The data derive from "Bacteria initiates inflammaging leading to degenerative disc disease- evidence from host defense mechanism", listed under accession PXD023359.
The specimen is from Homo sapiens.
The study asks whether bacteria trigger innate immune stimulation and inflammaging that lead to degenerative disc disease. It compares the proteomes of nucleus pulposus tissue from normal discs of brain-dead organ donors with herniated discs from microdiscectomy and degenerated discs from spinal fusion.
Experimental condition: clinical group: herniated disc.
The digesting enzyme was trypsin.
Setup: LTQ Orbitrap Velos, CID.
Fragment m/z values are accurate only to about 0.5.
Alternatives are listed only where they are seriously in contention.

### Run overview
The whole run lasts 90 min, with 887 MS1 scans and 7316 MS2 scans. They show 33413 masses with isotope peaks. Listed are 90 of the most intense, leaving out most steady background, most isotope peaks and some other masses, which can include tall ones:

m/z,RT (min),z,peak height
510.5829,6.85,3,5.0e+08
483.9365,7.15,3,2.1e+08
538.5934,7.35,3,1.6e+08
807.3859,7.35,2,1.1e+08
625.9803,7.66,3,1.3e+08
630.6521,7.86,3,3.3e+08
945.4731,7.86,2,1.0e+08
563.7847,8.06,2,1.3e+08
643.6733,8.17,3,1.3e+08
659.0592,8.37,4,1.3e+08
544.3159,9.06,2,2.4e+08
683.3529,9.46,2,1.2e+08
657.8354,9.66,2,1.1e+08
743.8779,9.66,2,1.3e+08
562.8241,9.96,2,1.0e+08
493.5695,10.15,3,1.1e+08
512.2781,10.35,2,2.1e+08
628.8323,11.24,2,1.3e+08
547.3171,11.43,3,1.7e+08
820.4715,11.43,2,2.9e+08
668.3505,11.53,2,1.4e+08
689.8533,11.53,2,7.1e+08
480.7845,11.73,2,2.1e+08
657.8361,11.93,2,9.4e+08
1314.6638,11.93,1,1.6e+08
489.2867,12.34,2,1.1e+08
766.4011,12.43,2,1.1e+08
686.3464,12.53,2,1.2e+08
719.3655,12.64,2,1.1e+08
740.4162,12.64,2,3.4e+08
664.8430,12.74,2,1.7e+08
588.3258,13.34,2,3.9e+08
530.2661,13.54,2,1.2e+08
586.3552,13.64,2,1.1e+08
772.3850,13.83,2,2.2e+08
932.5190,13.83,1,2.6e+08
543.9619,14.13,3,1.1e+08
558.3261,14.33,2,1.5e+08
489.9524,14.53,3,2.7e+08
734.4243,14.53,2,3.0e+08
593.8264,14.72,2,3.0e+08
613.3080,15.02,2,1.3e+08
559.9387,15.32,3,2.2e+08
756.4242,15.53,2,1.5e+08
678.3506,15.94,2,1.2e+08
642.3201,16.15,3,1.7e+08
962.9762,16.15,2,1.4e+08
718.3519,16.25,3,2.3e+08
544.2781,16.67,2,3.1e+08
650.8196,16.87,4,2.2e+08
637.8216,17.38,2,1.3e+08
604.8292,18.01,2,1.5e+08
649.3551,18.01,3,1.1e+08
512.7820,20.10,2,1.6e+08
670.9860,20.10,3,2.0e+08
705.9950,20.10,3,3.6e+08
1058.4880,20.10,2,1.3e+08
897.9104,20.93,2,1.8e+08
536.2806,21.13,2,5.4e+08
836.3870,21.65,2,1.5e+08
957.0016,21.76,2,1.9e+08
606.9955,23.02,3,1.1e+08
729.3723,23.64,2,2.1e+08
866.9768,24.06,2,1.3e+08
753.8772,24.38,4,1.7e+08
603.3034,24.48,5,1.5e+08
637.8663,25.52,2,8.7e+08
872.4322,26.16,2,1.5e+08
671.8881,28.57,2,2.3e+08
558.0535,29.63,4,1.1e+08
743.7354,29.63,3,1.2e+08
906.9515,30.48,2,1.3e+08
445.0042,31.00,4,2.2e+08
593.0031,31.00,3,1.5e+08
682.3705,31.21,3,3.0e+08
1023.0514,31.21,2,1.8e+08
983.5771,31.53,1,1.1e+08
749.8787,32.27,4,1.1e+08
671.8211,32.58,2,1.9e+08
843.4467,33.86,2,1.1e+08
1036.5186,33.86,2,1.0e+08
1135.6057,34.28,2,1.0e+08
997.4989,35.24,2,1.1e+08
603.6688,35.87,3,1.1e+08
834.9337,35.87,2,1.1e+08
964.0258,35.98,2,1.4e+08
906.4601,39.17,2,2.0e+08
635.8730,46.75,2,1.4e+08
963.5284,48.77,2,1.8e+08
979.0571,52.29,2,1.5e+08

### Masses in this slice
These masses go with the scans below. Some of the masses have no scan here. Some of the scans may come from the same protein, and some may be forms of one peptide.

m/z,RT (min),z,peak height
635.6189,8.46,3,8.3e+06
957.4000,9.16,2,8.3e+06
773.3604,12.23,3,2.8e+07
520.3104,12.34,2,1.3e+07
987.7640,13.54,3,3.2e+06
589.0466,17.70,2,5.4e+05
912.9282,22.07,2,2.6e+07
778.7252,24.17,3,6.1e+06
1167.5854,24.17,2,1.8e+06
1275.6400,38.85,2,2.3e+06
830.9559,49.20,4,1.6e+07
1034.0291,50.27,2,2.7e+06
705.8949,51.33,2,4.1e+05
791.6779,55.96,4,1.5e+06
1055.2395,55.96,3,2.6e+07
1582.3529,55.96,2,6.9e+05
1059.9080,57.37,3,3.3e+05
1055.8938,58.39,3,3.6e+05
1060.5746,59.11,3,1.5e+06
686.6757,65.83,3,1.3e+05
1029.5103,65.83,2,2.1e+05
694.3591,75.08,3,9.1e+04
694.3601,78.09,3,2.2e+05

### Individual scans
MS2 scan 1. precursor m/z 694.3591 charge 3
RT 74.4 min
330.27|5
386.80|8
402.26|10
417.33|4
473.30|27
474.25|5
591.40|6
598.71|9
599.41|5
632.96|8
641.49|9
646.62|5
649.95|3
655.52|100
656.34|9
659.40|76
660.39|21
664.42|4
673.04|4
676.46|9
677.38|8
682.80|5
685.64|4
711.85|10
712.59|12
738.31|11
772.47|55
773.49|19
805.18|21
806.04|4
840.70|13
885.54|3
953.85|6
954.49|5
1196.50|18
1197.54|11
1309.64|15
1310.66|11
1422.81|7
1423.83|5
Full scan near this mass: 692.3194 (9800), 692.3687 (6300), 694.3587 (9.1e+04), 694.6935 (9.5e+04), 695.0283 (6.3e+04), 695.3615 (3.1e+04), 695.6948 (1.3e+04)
Proposed peptide: LGVFC(pam)FSQENIIWANLR [strong]
Source protein: Cartilage oligomeric matrix protein (COMP, P49747)
Fragment matches:
330.27|5 "y5²⁺"
386.80|8 "y6²⁺"
402.26|10 "y3"
417.33|4 "b4"
473.30|27 "y4"
474.25|5 "y4 M+1"
591.40|6 "b5"
598.71|9 "b10²⁺"
599.41|5 "unassigned"
632.96|8 "unassigned"
641.49|9 "unassigned"
646.62|5 "unassigned"
649.95|3 "unassigned"
655.52|100 "b11²⁺"
656.34|9 "unassigned"
659.40|76 "y5"
660.39|21 "y5 M+1"
664.42|4 "unassigned"
673.04|4 "unassigned"
676.46|9 "unassigned"
677.38|8 "unassigned"
682.80|5 "unassigned"
685.64|4 "unassigned"
711.85|10 "b12²⁺"
712.59|12 "unassigned"
738.31|11 "b6"
772.47|55 "y6"
773.49|19 "y6 M+1"
805.18|21 "b13²⁺"
806.04|4 "unassigned"
840.70|13 "b14²⁺"
885.54|3 "y7"
953.85|6 "b16²⁺"
954.49|5 "unassigned"
1196.50|18 "b10"
1197.54|11 "b10 M+1"
1309.64|15 "b11"
1310.66|11 "b11 M+1"
1422.81|7 "b12"
1423.83|5 "b12 M+1"

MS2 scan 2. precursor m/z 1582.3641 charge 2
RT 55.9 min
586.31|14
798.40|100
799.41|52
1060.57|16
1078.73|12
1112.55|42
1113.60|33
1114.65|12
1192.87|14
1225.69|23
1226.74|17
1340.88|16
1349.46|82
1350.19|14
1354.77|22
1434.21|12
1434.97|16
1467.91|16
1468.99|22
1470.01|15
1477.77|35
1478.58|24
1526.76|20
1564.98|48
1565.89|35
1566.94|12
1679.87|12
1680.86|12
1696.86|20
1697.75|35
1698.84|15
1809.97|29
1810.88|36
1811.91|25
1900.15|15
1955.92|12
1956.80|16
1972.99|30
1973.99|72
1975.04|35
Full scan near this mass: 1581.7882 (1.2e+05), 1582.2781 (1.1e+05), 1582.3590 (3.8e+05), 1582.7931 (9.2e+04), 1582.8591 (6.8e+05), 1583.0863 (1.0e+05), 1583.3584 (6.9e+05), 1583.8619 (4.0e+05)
Proposed peptide: LPSGLPVSLLTLYLDNNKISNIPDEYFK [strong]
Source protein: Lumican (LUM, P51884)
Fragment matches:
586.31|14 "y4"
798.40|100 "y6"
799.41|52 "y6 M+1"
1060.57|16 "b11-H2O"
1078.73|12 "b11"
1112.55|42 "y9"
1113.60|33 "y9 M+1"
1114.65|12 "unassigned"
1192.87|14 "unassigned"
1225.69|23 "y10"
1226.74|17 "y10 M+1"
1340.88|16 "unassigned"
1349.46|82 "unassigned"
1350.19|14 "unassigned"
1354.77|22 "b13"
1434.21|12 "y25²⁺"
1434.97|16 "unassigned"
1467.91|16 "b14"
1468.99|22 "unassigned"
1470.01|15 "unassigned"
1477.77|35 "y26²⁺"
1478.58|24 "unassigned"
1526.76|20 "unassigned"
1564.98|48 "b15-H2O"
1565.89|35 "b15-H2O M+1"
1566.94|12 "unassigned"
1679.87|12 "b16-NH3 or y14-NH3"
1680.86|12 "unassigned"
1696.86|20 "y14"
1697.75|35 "unassigned"
1698.84|15 "unassigned"
1809.97|29 "y15"
1810.88|36 "b17"
1811.91|25 "b17 M+1"
1900.15|15 "unassigned"
1955.92|12 "y16-NH3"
1956.80|16 "y16-NH3 M+1"
1972.99|30 "y16"
1973.99|72 "unassigned"
1975.04|35 "unassigned"

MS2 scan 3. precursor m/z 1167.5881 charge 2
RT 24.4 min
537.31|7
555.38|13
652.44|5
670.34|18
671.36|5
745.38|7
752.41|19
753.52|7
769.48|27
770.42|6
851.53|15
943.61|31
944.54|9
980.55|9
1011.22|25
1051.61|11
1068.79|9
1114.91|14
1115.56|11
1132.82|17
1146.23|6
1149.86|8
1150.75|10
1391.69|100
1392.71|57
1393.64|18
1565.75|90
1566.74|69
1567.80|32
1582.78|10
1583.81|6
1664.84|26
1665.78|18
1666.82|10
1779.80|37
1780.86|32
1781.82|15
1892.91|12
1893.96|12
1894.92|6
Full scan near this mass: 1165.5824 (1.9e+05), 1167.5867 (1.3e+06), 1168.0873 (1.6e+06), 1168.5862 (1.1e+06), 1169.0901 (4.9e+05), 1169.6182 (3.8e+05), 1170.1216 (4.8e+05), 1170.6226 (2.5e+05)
Proposed peptide: VVDKIDVC(pam)PENAEVTLTDFR [strong]
Source protein: Cartilage oligomeric matrix protein (COMP, P49747)
Fragment matches:
537.31|7 "b5-H2O"
555.38|13 "b5"
652.44|5 "b6-H2O"
670.34|18 "b6"
671.36|5 "b6 M+1"
745.38|7 "unassigned"
752.41|19 "y6 or b7-NH3"
753.52|7 "unassigned"
769.48|27 "b7"
770.42|6 "b7 M+1"
851.53|15 "y7"
943.61|31 "b8"
944.54|9 "b8 M+1"
980.55|9 "y8"
1011.22|25 "y17²⁺"
1051.61|11 "y9"
1068.79|9 "y18²⁺"
1114.91|14 "unassigned"
1115.56|11 "unassigned"
1132.82|17 "unassigned"
1146.23|6 "unassigned"
1149.86|8 "unassigned"
1150.75|10 "unassigned"
1391.69|100 "y12"
1392.71|57 "y12 M+1"
1393.64|18 "unassigned"
1565.75|90 "y13"
1566.74|69 "y13 M+1"
1567.80|32 "unassigned"
1582.78|10 "b14"
1583.81|6 "b14 M+1"
1664.84|26 "y14"
1665.78|18 "y14 M+1"
1666.82|10 "unassigned"
1779.80|37 "y15"
1780.86|32 "y15 M+1"
1781.82|15 "unassigned"
1892.91|12 "y16"
1893.96|12 "y16 M+1"
1894.92|6 "unassigned"

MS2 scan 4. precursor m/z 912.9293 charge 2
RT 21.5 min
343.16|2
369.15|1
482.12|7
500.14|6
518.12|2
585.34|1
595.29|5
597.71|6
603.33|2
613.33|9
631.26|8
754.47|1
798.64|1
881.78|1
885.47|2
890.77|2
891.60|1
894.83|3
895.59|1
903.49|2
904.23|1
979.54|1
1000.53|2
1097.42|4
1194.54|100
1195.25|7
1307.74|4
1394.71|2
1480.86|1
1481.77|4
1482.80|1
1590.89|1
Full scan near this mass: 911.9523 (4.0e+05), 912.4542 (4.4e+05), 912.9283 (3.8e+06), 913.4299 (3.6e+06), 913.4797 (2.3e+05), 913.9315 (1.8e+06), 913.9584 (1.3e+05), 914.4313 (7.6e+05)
Proposed peptide: ISETSLPPDMYEC(pam)LR [moderate]
Source protein: Lumican (LUM, P51884), if the peptide is right
Fragment matches:
343.16|2 "unassigned"
369.15|1 "unassigned"
482.12|7 "unassigned"
500.14|6 "b5-H2O"
518.12|2 "b5"
585.34|1 "unassigned"
595.29|5 "unassigned"
597.71|6 "y9²⁺"
603.33|2 "unassigned"
613.33|9 "b6-H2O"
631.26|8 "b6"
754.47|1 "y5"
798.64|1 "unassigned"
881.78|1 "unassigned"
885.47|2 "y6"
890.77|2 "unassigned"
891.60|1 "unassigned"
894.83|3 "unassigned"
895.59|1 "unassigned"
903.49|2 "unassigned"
904.23|1 "unassigned"
979.54|1 "unassigned"
1000.53|2 "unassigned"
1097.42|4 "y8"
1194.54|100 "y9"
1195.25|7 "unassigned"
1307.74|4 "y10"
1394.71|2 "y11"
1480.86|1 "unassigned"
1481.77|4 "unassigned"
1482.80|1 "unassigned"
1590.89|1 "unassigned"

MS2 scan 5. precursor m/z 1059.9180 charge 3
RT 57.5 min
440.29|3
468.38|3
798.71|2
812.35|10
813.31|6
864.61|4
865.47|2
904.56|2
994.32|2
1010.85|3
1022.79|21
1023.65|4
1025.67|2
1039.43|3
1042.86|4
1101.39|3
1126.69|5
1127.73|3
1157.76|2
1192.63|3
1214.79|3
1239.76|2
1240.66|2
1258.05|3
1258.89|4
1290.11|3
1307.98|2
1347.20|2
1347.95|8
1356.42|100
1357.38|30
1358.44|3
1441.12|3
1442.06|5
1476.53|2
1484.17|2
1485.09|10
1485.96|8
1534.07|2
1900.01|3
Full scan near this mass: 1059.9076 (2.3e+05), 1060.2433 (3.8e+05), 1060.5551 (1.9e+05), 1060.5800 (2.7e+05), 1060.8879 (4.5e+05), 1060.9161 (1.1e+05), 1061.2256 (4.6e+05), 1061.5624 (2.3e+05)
Proposed peptide: LPSGLPVSLLTLYLDNNKISNIPDE(me)YFK [very weak] or LPSGLPVSLLTLYLDNNKISNIPD(me)EYFK [very weak]
Too few site-determining ions to place the modification firmly.
Source protein: Lumican (LUM, P51884), if the peptide is right
Fragment matches, assuming the first:
440.29|3 "unassigned"
468.38|3 "b5"
798.71|2 "y13²⁺"
812.35|10 "y6"
813.31|6 "y6 M+1"
864.61|4 "b9"
865.47|2 "b9 M+1"
904.56|2 "unassigned"
994.32|2 "y16²⁺"
1010.85|3 "unassigned"
1022.79|21 "unassigned"
1023.65|4 "unassigned"
1025.67|2 "unassigned"
1039.43|3 "y8"
1042.86|4 "unassigned"
1101.39|3 "y18²⁺"
1126.69|5 "y9"
1127.73|3 "y9 M+1"
1157.76|2 "y19²⁺"
1192.63|3 "unassigned"
1214.79|3 "unassigned"
1239.76|2 "y10"
1240.66|2 "unassigned"
1258.05|3 "y21²⁺"
1258.89|4 "unassigned"
1290.11|3 "b24²⁺"
1307.98|2 "unassigned"
1347.20|2 "unassigned"
1347.95|8 "unassigned"
1356.42|100 "unassigned"
1357.38|30 "unassigned"
1358.44|3 "unassigned"
1441.12|3 "y25²⁺"
1442.06|5 "unassigned"
1476.53|2 "unassigned"
1484.17|2 "unassigned"
1485.09|10 "unassigned"
1485.96|8 "unassigned"
1534.07|2 "unassigned"
1900.01|3 "unassigned"

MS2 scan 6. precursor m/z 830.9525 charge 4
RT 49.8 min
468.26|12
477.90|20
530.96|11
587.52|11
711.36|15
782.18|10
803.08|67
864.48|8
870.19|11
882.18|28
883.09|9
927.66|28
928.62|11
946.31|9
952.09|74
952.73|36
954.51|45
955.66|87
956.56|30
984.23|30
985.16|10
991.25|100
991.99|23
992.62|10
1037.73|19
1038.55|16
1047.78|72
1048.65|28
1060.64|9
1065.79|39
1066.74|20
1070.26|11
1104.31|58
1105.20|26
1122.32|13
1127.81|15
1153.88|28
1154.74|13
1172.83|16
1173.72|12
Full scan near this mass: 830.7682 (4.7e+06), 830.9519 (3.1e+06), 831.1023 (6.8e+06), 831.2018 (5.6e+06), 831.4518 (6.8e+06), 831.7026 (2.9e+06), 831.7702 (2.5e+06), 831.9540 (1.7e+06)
Proposed peptide: LPSGLPVSLLTLYLDNNKISN(deam)IPDEYFKR [very weak] or LPSGLPVSLLTLYLDN(deam)NKISNIPDEYFKR [very weak] or LPSGLPVSLLTLYLDNN(deam)KISNIPDEYFKR [very weak]
Too few site-determining ions to place the modification firmly.
Source protein: Lumican (LUM, P51884)
Fragment matches, assuming the first:
468.26|12 "b5"
477.90|20 "y7²⁺"
530.96|11 "unassigned"
587.52|11 "unassigned"
711.36|15 "unassigned"
782.18|10 "y19³⁺"
803.08|67 "unassigned"
864.48|8 "b9"
870.19|11 "y14²⁺"
882.18|28 "unassigned"
883.09|9 "unassigned"
927.66|28 "y15²⁺"
928.62|11 "unassigned"
946.31|9 "unassigned"
952.09|74 "y24³⁺"
952.73|36 "unassigned"
954.51|45 "y7"
955.66|87 "unassigned"
956.56|30 "unassigned"
984.23|30 "y16²⁺"
985.16|10 "unassigned"
991.25|100 "unassigned"
991.99|23 "unassigned"
992.62|10 "unassigned"
1037.73|19 "y27³⁺"
1038.55|16 "unassigned"
1047.78|72 "unassigned"
1048.65|28 "unassigned"
1060.64|9 "b11-H2O"
1065.79|39 "y17²⁺"
1066.74|20 "unassigned"
1070.26|11 "b20²⁺ or y28³⁺"
1104.31|58 "unassigned"
1105.20|26 "unassigned"
1122.32|13 "y18²⁺"
1127.81|15 "b21²⁺"
1153.88|28 "unassigned"
1154.74|13 "unassigned"
1172.83|16 "y19²⁺"
1173.72|12 "unassigned"

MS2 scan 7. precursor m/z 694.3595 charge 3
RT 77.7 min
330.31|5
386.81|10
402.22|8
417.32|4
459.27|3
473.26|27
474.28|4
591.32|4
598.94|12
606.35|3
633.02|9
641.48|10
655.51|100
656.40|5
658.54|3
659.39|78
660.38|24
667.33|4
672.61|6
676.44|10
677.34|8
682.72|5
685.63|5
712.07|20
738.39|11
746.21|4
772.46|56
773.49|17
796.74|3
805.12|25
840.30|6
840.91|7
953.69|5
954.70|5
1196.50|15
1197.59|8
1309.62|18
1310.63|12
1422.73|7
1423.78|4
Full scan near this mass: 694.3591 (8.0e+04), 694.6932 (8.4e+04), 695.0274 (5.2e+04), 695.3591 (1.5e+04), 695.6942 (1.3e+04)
The same precursor as scan 1, but 3 min later. Shared peaks include that scan's b13²⁺, b14²⁺, y3, y4, y5, y5²⁺, y6 and y6²⁺.
Proposed peptide: LGVFC(pam)FSQENIIWANLR [strong]
Source protein: Cartilage oligomeric matrix protein (COMP, P49747)
Fragment matches:
330.31|5 "y5²⁺"
386.81|10 "y6²⁺"
402.22|8 "y3"
417.32|4 "b4"
459.27|3 "unassigned"
473.26|27 "y4"
474.28|4 "y4 M+1"
591.32|4 "b5"
598.94|12 "b10²⁺"
606.35|3 "unassigned"
633.02|9 "unassigned"
641.48|10 "unassigned"
655.51|100 "b11²⁺"
656.40|5 "unassigned"
658.54|3 "unassigned"
659.39|78 "y5"
660.38|24 "y5 M+1"
667.33|4 "unassigned"
672.61|6 "y11²⁺"
676.44|10 "unassigned"
677.34|8 "unassigned"
682.72|5 "unassigned"
685.63|5 "unassigned"
712.07|20 "b12²⁺"
738.39|11 "b6"
746.21|4 "y12²⁺"
772.46|56 "y6"
773.49|17 "y6 M+1"
796.74|3 "unassigned"
805.12|25 "b13²⁺"
840.30|6 "unassigned"
840.91|7 "b14²⁺"
953.69|5 "unassigned"
954.70|5 "unassigned"
1196.50|15 "b10"
1197.59|8 "b10 M+1"
1309.62|18 "b11"
1310.63|12 "b11 M+1"
1422.73|7 "b12"
1423.78|4 "b12 M+1"

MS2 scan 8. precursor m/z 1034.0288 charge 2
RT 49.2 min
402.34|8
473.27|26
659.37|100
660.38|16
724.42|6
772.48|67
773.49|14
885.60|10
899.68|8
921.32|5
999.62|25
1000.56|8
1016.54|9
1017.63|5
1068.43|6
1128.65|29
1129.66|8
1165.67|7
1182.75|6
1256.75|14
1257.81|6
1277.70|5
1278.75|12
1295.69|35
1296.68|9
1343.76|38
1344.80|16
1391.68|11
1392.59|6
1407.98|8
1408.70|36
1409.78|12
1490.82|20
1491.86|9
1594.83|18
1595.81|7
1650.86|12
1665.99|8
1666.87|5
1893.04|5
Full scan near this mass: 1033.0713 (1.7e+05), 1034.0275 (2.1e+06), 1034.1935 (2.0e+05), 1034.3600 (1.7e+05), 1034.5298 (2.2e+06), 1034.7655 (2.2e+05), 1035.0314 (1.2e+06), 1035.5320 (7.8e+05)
Relative to scan 1, the neutral mass is about 14.01 Da lighter. Shared peaks include scan 1's y3, y4, y5, y6 and y7. Moved by the same mass: scan 1's b6 to 724.42, b10 to 1182.75, b11 to 1295.69, b12 to 1408.70.
Proposed peptide: LGVFC(cam)FSQENIIWANLR [very strong]
Source protein: Cartilage oligomeric matrix protein (COMP, P49747)
Fragment matches:
402.34|8 "y3"
473.27|26 "y4"
659.37|100 "y5"
660.38|16 "y5 M+1"
724.42|6 "b6"
772.48|67 "y6"
773.49|14 "y6 M+1"
885.60|10 "y7"
899.68|8 "y14²⁺"
921.32|5 "unassigned"
999.62|25 "y8"
1000.56|8 "y8 M+1"
1016.54|9 "unassigned"
1017.63|5 "unassigned"
1068.43|6 "b9"
1128.65|29 "y9"
1129.66|8 "y9 M+1"
1165.67|7 "b10-NH3"
1182.75|6 "b10"
1256.75|14 "y10"
1257.81|6 "y10 M+1"
1277.70|5 "b11-H2O"
1278.75|12 "b11-NH3"
1295.69|35 "b11"
1296.68|9 "b11 M+1"
1343.76|38 "y11"
1344.80|16 "y11 M+1"
1391.68|11 "b12-NH3"
1392.59|6 "b12-NH3 M+1"
1407.98|8 "unassigned"
1408.70|36 "b12"
1409.78|12 "b12 M+1"
1490.82|20 "y12"
1491.86|9 "y12 M+1"
1594.83|18 "b13"
1595.81|7 "b13 M+1"
1650.86|12 "y13"
1665.99|8 "b14"
1666.87|5 "b14 M+1"
1893.04|5 "b16"

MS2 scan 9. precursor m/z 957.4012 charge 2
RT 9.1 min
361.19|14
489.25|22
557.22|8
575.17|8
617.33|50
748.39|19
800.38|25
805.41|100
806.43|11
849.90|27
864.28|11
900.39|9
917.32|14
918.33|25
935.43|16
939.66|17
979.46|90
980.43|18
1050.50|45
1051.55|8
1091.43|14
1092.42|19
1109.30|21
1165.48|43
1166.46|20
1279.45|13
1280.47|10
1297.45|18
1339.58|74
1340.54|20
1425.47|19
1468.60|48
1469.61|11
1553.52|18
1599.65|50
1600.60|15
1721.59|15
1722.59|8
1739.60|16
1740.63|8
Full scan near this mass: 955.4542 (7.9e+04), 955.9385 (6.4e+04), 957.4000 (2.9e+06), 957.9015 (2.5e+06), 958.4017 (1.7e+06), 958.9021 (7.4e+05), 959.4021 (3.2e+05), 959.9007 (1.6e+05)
Proposed peptide: no confident match

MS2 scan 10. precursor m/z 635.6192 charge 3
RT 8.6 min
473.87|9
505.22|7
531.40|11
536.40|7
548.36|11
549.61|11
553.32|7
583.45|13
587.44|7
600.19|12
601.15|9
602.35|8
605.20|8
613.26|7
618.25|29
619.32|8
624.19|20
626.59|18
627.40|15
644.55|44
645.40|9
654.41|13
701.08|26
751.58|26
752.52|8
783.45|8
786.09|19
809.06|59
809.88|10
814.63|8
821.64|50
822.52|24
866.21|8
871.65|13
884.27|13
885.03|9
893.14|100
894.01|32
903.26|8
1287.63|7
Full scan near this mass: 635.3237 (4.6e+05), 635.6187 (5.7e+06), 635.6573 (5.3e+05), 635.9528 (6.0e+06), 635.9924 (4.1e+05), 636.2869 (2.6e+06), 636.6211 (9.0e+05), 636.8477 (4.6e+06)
Proposed peptide: C(pam)NDTIPEDYETHQLR [moderate]
Source protein: Cartilage oligomeric matrix protein (COMP, P49747), if the peptide is right
Fragment matches:
473.87|9 "y7²⁺"
505.22|7 "b4"
531.40|11 "y8²⁺"
536.40|7 "y4-NH3"
548.36|11 "unassigned"
549.61|11 "unassigned"
553.32|7 "y4"
583.45|13 "unassigned"
587.44|7 "unassigned"
600.19|12 "b5-H2O"
601.15|9 "unassigned"
602.35|8 "unassigned"
605.20|8 "unassigned"
613.26|7 "unassigned"
618.25|29 "b5"
619.32|8 "b5 M+1"
624.19|20 "unassigned"
626.59|18 "b10²⁺"
627.40|15 "unassigned"
644.55|44 "y10²⁺"
645.40|9 "unassigned"
654.41|13 "y5"
701.08|26 "y11²⁺"
751.58|26 "y12²⁺"
752.52|8 "unassigned"
783.45|8 "y6"
786.09|19 "unassigned"
809.06|59 "y13²⁺"
809.88|10 "unassigned"
814.63|8 "unassigned"
821.64|50 "unassigned"
822.52|24 "unassigned"
866.21|8 "unassigned"
871.65|13 "unassigned"
884.27|13 "unassigned"
885.03|9 "unassigned"
893.14|100 "unassigned"
894.01|32 "unassigned"
903.26|8 "unassigned"
1287.63|7 "y10"

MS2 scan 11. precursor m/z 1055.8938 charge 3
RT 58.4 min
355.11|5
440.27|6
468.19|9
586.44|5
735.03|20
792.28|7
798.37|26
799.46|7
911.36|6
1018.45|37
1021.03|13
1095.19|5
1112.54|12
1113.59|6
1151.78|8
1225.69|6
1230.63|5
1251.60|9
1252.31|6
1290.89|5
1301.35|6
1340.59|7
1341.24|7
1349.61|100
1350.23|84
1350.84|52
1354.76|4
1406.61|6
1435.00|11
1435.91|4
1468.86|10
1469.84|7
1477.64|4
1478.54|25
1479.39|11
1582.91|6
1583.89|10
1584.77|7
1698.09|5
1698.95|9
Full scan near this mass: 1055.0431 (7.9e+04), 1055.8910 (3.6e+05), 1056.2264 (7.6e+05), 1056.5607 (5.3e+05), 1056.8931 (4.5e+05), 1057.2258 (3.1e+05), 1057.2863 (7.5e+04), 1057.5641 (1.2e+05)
Against scan 2, this peptide measures about 1.95 Da heavier. Recurring here: that scan's b13, y4, y6, y9 and y10.
Proposed peptide: LPSGLPVSLLTLYLDN(deam)N(deam)KISNIPDEYFK [strong] or LPSGLPVSLLTLYLDN(deam)NKISN(deam)IPDEYFK [very weak]
Too few site-determining ions to place the modification firmly.
Source protein: Lumican (LUM, P51884)
Fragment matches, assuming the first:
355.11|5 "b4"
440.27|6 "unassigned"
468.19|9 "b5"
586.44|5 "y4"
735.03|20 "unassigned"
792.28|7 "unassigned"
798.37|26 "y6"
799.46|7 "y6 M+1"
911.36|6 "y7"
1018.45|37 "y27³⁺"
1021.03|13 "unassigned"
1095.19|5 "y18²⁺"
1112.54|12 "y9"
1113.59|6 "y9 M+1"
1151.78|8 "y19²⁺"
1225.69|6 "y10"
1230.63|5 "unassigned"
1251.60|9 "y21²⁺"
1252.31|6 "unassigned"
1290.89|5 "b24²⁺"
1301.35|6 "y22²⁺"
1340.59|7 "unassigned"
1341.24|7 "unassigned"
1349.61|100 "y23²⁺"
1350.23|84 "unassigned"
1350.84|52 "unassigned"
1354.76|4 "b13"
1406.61|6 "y24²⁺"
1435.00|11 "y25²⁺"
1435.91|4 "unassigned"
1468.86|10 "y12"
1469.84|7 "y12 M+1"
1477.64|4 "unassigned"
1478.54|25 "y26²⁺"
1479.39|11 "unassigned"
1582.91|6 "b15"
1583.89|10 "y13"
1584.77|7 "y13 M+1"
1698.09|5 "b16"
1698.95|9 "y14"

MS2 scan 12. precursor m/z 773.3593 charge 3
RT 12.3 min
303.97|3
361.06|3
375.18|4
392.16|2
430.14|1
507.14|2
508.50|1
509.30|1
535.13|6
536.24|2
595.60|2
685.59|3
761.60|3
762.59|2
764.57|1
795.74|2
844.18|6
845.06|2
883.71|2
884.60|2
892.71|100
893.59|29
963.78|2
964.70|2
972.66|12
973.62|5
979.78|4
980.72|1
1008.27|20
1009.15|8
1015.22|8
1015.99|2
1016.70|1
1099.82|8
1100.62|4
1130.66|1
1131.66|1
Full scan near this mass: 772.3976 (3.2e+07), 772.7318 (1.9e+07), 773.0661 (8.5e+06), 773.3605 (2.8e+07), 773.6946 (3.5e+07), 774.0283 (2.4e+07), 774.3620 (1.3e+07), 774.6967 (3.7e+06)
Proposed peptide: C(pam)EAC(cam)PPGYSGPTHQGVGLAFAK [weak]
Source protein: Cartilage oligomeric matrix protein (COMP, P49747), if the peptide is right
Fragment matches:
303.97|3 "unassigned"
361.06|3 "unassigned"
375.18|4 "b3"
392.16|2 "unassigned"
430.14|1 "unassigned"
507.14|2 "a4"
508.50|1 "unassigned"
509.30|1 "unassigned"
535.13|6 "b4"
536.24|2 "b4 M+1"
595.60|2 "unassigned"
685.59|3 "y14²⁺"
761.60|3 "unassigned"
762.59|2 "unassigned"
764.57|1 "unassigned"
795.74|2 "y16²⁺"
844.18|6 "y17²⁺"
845.06|2 "unassigned"
883.71|2 "unassigned"
884.60|2 "unassigned"
892.71|100 "y18²⁺"
893.59|29 "unassigned"
963.78|2 "unassigned"
964.70|2 "unassigned"
972.66|12 "y19²⁺"
973.62|5 "unassigned"
979.78|4 "unassigned"
980.72|1 "unassigned"
1008.27|20 "y20²⁺ or a9"
1009.15|8 "unassigned"
1015.22|8 "unassigned"
1015.99|2 "unassigned"
1016.70|1 "unassigned"
1099.82|8 "unassigned"
1100.62|4 "unassigned"
1130.66|1 "unassigned"
1131.66|1 "unassigned"

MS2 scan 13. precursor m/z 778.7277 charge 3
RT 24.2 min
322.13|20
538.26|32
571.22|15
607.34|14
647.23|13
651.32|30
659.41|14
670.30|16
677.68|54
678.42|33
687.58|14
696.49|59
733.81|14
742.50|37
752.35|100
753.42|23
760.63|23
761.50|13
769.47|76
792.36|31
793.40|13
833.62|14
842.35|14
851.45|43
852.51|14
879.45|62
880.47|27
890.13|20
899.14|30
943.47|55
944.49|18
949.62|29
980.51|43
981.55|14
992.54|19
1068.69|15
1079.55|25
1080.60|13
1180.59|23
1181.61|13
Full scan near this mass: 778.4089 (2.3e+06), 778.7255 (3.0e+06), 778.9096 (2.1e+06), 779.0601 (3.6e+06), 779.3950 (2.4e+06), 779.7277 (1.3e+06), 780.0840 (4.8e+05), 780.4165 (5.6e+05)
The same neutral mass as scan 3, in a different charge state and at about the same time. Recurring here: scan 3's b6, b7, b8, y7, y8 and y18²⁺.
Proposed peptide: VVDKIDVC(pam)PENAEVTLTDFR [strong]
Source protein: Cartilage oligomeric matrix protein (COMP, P49747)
Fragment matches:
322.13|20 "y2"
538.26|32 "y4"
571.22|15 "unassigned"
607.34|14 "unassigned"
647.23|13 "unassigned"
651.32|30 "y5"
659.41|14 "unassigned"
670.30|16 "b6"
677.68|54 "b12²⁺"
678.42|33 "unassigned"
687.58|14 "unassigned"
696.49|59 "y12²⁺"
733.81|14 "b13-NH3²⁺ or b13-H2O²⁺"
742.50|37 "b13²⁺"
752.35|100 "y6"
753.42|23 "y6 M+1"
760.63|23 "unassigned"
761.50|13 "unassigned"
769.47|76 "b7"
792.36|31 "b14²⁺"
793.40|13 "unassigned"
833.62|14 "unassigned"
842.35|14 "b15²⁺"
851.45|43 "y7"
852.51|14 "y7 M+1"
879.45|62 "unassigned"
880.47|27 "unassigned"
890.13|20 "unassigned"
899.14|30 "b16²⁺"
943.47|55 "b8"
944.49|18 "b8 M+1"
949.62|29 "b17²⁺"
980.51|43 "y8"
981.55|14 "y8 M+1"
992.54|19 "unassigned"
1068.69|15 "y18²⁺"
1079.55|25 "unassigned"
1080.60|13 "unassigned"
1180.59|23 "unassigned"
1181.61|13 "unassigned"

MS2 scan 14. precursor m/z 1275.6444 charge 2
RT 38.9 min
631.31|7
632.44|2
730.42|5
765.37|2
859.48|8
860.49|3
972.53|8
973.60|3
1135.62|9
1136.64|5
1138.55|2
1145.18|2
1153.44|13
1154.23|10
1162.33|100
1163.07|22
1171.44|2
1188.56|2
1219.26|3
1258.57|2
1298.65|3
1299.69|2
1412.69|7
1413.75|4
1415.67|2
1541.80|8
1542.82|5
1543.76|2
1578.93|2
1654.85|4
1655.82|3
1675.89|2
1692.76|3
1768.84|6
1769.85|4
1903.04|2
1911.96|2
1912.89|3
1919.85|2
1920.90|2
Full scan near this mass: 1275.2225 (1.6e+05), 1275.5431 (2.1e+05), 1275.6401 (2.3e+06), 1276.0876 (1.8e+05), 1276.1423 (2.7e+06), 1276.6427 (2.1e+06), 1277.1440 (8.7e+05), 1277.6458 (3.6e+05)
Proposed peptide: NIPTVNE(me)NLENYYLEVNQLEK [strong]
Source protein: Lumican (LUM, P51884)
Fragment matches:
631.31|7 "y5"
632.44|2 "y5 M+1"
730.42|5 "y6"
765.37|2 "b7-NH3"
859.48|8 "y7"
860.49|3 "y7 M+1"
972.53|8 "y8"
973.60|3 "y8 M+1"
1135.62|9 "y9"
1136.64|5 "y9 M+1"
1138.55|2 "b10"
1145.18|2 "unassigned"
1153.44|13 "y19-H2O²⁺ or y19-NH3²⁺"
1154.23|10 "unassigned"
1162.33|100 "y19²⁺"
1163.07|22 "unassigned"
1171.44|2 "unassigned"
1188.56|2 "unassigned"
1219.26|3 "unassigned"
1258.57|2 "unassigned"
1298.65|3 "y10"
1299.69|2 "y10 M+1"
1412.69|7 "y11"
1413.75|4 "y11 M+1"
1415.67|2 "b12"
1541.80|8 "y12"
1542.82|5 "y12 M+1"
1543.76|2 "unassigned"
1578.93|2 "unassigned"
1654.85|4 "y13"
1655.82|3 "y13 M+1"
1675.89|2 "unassigned"
1692.76|3 "unassigned"
1768.84|6 "y14"
1769.85|4 "y14 M+1"
1903.04|2 "unassigned"
1911.96|2 "y15"
1912.89|3 "y15 M+1"
1919.85|2 "b16"
1920.90|2 "b16 M+1"

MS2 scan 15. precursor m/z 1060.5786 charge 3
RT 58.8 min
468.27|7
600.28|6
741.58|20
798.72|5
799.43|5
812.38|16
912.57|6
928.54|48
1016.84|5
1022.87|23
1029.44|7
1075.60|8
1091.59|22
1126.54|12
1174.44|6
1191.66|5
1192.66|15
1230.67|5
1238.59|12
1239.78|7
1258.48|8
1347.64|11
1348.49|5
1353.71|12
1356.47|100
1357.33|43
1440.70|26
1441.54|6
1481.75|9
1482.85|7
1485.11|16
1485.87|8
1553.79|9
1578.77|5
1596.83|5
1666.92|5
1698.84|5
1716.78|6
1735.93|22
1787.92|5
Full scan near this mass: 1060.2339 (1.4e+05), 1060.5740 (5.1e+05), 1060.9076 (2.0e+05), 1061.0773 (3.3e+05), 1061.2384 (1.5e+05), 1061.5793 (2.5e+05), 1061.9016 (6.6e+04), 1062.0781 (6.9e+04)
Proposed peptide: no confident match

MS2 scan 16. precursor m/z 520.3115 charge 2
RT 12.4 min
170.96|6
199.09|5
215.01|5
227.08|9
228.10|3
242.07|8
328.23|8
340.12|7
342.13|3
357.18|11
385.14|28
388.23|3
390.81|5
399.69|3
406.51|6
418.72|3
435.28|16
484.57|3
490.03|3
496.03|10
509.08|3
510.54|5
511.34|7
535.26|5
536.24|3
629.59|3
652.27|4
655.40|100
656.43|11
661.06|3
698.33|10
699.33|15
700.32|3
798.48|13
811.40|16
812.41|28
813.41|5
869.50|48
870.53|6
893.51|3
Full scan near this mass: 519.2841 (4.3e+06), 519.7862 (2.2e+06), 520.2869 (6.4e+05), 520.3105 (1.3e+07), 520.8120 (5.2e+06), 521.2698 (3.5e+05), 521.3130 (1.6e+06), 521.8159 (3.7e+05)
Proposed peptide: AVAE(me)PGIQLK [strong]
Source protein: Cartilage oligomeric matrix protein (COMP, P49747) (or a close relative)
Fragment matches:
170.96|6 "b2"
199.09|5 "unassigned"
215.01|5 "unassigned"
227.08|9 "unassigned"
228.10|3 "unassigned"
242.07|8 "b3"
328.23|8 "y6²⁺"
340.12|7 "unassigned"
342.13|3 "unassigned"
357.18|11 "a4"
385.14|28 "b4"
388.23|3 "y3"
390.81|5 "unassigned"
399.69|3 "y7²⁺"
406.51|6 "unassigned"
418.72|3 "unassigned"
435.28|16 "y8²⁺"
484.57|3 "unassigned"
490.03|3 "unassigned"
496.03|10 "unassigned"
509.08|3 "unassigned"
510.54|5 "unassigned"
511.34|7 "unassigned"
535.26|5 "unassigned"
536.24|3 "unassigned"
629.59|3 "unassigned"
652.27|4 "b7"
655.40|100 "y6"
656.43|11 "y6 M+1"
661.06|3 "unassigned"
698.33|10 "unassigned"
699.33|15 "unassigned"
700.32|3 "unassigned"
798.48|13 "y7"
811.40|16 "unassigned"
812.41|28 "unassigned"
813.41|5 "unassigned"
869.50|48 "y8"
870.53|6 "y8 M+1"
893.51|3 "b9"

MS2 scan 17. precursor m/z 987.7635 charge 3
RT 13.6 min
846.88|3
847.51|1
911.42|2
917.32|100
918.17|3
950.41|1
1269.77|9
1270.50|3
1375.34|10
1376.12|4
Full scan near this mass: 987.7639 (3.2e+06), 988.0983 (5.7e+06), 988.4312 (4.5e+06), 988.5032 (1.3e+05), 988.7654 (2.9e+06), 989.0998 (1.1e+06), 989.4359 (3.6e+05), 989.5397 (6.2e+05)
Proposed peptide: no peptide assigned

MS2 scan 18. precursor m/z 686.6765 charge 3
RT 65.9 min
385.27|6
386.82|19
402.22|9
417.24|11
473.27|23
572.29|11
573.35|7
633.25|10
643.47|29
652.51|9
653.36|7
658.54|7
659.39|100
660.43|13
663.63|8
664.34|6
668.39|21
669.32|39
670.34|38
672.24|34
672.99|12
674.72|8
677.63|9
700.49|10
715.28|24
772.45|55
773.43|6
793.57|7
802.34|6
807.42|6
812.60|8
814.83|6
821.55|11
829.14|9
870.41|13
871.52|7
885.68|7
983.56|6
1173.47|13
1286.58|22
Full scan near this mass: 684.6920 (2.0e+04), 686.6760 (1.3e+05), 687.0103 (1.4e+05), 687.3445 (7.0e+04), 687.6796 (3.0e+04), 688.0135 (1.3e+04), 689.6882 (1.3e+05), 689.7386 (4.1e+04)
Against scan 8, this peptide measures about 9.04 Da lighter. Shared peaks include scan 8's y3, y4, y5 and y6. Moved by the same mass: scan 8's b6 to 715.28, b10 to 1173.47, b11 to 1286.58.
Proposed peptide: LGVFC(triox)FSQENIIWANLR [strong]
Source protein: Cartilage oligomeric matrix protein (COMP, P49747)
Fragment matches:
385.27|6 "y3-NH3"
386.82|19 "y6²⁺"
402.22|9 "y3"
417.24|11 "b4"
473.27|23 "y4"
572.29|11 "unassigned"
573.35|7 "unassigned"
633.25|10 "unassigned"
643.47|29 "unassigned"
652.51|9 "unassigned"
653.36|7 "unassigned"
658.54|7 "unassigned"
659.39|100 "y5"
660.43|13 "y5 M+1"
663.63|8 "unassigned"
664.34|6 "unassigned"
668.39|21 "unassigned"
669.32|39 "unassigned"
670.34|38 "unassigned"
672.24|34 "y11²⁺"
672.99|12 "unassigned"
674.72|8 "unassigned"
677.63|9 "unassigned"
700.49|10 "b12²⁺"
715.28|24 "b6"
772.45|55 "y6"
773.43|6 "y6 M+1"
793.57|7 "b13²⁺"
802.34|6 "b7"
807.42|6 "unassigned"
812.60|8 "y13-H2O²⁺"
814.83|6 "unassigned"
821.55|11 "y13²⁺"
829.14|9 "b14²⁺"
870.41|13 "unassigned"
871.52|7 "unassigned"
885.68|7 "unassigned"
983.56|6 "unassigned"
1173.47|13 "b10"
1286.58|22 "b11"

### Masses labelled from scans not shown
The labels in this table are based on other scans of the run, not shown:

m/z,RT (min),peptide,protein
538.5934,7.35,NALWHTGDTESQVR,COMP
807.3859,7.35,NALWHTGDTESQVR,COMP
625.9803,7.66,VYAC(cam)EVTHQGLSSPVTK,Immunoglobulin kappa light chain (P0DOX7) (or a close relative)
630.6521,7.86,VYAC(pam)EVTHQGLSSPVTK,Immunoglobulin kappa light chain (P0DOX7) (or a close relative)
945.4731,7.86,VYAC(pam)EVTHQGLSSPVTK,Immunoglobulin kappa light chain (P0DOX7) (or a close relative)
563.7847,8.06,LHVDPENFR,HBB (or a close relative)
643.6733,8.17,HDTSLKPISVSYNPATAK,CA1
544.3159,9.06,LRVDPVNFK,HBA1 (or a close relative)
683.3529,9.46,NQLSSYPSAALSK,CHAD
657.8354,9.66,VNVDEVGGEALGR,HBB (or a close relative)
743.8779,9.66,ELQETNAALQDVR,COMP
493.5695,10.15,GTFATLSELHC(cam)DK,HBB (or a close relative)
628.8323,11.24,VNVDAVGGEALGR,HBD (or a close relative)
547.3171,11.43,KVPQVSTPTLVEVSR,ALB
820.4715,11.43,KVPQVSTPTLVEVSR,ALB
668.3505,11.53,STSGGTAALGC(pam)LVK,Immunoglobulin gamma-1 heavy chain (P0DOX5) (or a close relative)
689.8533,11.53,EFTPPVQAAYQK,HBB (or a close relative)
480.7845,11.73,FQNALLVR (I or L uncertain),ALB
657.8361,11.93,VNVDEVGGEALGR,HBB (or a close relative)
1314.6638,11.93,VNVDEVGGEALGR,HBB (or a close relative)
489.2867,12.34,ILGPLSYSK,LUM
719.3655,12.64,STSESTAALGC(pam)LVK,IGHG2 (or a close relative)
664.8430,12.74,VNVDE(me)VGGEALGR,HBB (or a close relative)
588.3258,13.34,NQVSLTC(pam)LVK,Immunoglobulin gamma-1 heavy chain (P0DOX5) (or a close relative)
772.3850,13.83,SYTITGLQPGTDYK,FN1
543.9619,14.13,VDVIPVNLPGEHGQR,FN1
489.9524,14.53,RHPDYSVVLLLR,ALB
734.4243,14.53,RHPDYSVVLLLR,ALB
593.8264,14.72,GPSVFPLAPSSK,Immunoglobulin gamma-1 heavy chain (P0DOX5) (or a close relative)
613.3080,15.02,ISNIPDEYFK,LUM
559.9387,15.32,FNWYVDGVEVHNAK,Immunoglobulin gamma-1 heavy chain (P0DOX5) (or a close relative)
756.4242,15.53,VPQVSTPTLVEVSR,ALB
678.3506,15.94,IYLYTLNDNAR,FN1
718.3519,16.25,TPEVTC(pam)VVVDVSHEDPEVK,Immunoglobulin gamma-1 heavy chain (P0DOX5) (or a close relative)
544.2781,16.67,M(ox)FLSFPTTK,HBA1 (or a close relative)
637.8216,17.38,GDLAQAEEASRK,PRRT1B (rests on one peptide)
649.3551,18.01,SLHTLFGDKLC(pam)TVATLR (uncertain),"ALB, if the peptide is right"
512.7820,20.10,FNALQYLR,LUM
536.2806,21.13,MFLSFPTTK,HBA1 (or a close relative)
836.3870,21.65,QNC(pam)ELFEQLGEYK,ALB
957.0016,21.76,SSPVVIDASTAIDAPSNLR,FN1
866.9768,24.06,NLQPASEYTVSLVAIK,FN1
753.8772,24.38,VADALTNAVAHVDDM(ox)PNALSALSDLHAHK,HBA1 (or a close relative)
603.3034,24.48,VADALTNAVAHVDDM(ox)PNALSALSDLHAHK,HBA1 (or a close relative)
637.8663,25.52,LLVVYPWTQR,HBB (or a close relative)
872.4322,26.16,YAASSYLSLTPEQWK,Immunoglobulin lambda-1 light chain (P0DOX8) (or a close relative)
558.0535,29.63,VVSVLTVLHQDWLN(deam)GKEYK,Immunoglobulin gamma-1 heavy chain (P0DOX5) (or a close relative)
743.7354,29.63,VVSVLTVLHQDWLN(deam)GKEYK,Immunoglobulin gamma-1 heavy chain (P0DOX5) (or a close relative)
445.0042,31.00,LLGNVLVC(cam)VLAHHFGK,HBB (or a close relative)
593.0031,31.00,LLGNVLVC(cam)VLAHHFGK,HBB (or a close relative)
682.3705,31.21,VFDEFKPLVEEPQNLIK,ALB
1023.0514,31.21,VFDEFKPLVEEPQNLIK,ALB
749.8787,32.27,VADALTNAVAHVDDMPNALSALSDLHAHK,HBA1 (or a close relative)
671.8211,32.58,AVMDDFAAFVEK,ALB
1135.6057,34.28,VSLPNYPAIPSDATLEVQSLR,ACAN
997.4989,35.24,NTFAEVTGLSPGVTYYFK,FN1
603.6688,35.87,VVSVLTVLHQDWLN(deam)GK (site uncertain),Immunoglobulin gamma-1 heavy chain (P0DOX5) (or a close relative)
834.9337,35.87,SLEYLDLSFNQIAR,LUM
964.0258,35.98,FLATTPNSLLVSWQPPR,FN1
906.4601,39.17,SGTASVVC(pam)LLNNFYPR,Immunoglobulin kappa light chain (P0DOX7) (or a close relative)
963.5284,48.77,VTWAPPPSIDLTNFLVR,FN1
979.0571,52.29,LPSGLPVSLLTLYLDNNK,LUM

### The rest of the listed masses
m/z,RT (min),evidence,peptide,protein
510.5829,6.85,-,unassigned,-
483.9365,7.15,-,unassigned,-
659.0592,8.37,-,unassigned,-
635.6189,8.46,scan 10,C(pam)NDTIPEDYETHQLR (uncertain),"COMP, if the peptide is right"
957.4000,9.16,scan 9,unassigned,-
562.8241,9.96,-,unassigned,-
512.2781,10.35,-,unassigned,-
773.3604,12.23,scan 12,C(pam)EAC(cam)PPGYSGPTHQGVGLAFAK (only a guess),"COMP, if the peptide is right"
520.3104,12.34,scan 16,AVAE(me)PGIQLK,COMP (or a close relative)
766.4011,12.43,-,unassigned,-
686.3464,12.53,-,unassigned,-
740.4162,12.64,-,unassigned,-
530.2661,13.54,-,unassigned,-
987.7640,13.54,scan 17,unassigned,-
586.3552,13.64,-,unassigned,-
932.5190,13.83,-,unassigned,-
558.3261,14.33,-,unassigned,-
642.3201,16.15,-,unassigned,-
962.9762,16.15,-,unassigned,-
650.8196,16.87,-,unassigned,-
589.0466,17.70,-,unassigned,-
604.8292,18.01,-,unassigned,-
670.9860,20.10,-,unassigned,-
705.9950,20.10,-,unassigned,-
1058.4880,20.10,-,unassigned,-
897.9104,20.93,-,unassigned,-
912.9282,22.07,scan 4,ISETSLPPDMYEC(pam)LR (uncertain),"LUM, if the peptide is right"
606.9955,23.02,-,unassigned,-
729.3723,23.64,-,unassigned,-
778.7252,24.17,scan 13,VVDKIDVC(pam)PENAEVTLTDFR,COMP
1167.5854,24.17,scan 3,VVDKIDVC(pam)PENAEVTLTDFR,COMP
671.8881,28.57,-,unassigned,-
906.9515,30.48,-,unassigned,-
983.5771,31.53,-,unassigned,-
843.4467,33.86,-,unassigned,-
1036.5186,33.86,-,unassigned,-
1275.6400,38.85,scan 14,NIPTVNE(me)NLENYYLEVNQLEK,LUM
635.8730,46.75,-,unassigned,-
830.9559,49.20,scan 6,LPSGLPVSLLTLYLDNNKISN(deam)IPDEYFKR (site uncertain),LUM
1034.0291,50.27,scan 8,LGVFC(cam)FSQENIIWANLR,COMP
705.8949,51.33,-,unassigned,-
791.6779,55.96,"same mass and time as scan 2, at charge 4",LPSGLPVSLLTLYLDNNKISNIPDEYFK,LUM
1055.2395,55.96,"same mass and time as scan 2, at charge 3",LPSGLPVSLLTLYLDNNKISNIPDEYFK,LUM
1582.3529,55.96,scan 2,LPSGLPVSLLTLYLDNNKISNIPDEYFK,LUM
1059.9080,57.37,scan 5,LPSGLPVSLLTLYLDNNKISNIPDE(me)YFK (only a guess),"LUM, if the peptide is right"
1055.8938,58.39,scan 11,LPSGLPVSLLTLYLDN(deam)N(deam)KISNIPDEYFK (site uncertain),LUM
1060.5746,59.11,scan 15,unassigned,-
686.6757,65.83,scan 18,LGVFC(triox)FSQENIIWANLR,COMP
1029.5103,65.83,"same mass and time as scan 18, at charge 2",LGVFC(triox)FSQENIIWANLR,COMP
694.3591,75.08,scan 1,LGVFC(pam)FSQENIIWANLR,COMP
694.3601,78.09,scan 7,LGVFC(pam)FSQENIIWANLR,COMP

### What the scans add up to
- Scans 1, 3, 7, 8, 13, 16 and 18: 3 peptides of Cartilage oligomeric matrix protein (COMP, P49747). These scans cover residues 513-532, 629-638 and 722-738 of its 757 residues. 1 of the peptides could also come from a close relative. Scans 10 and 12 may belong here too.
- Scans 2, 6, 11 and 14: 3 peptides of Lumican (LUM, P51884). These scans cover residues 199-227 and 268-288 of its 338 residues. Scans 4 and 5 may belong here too.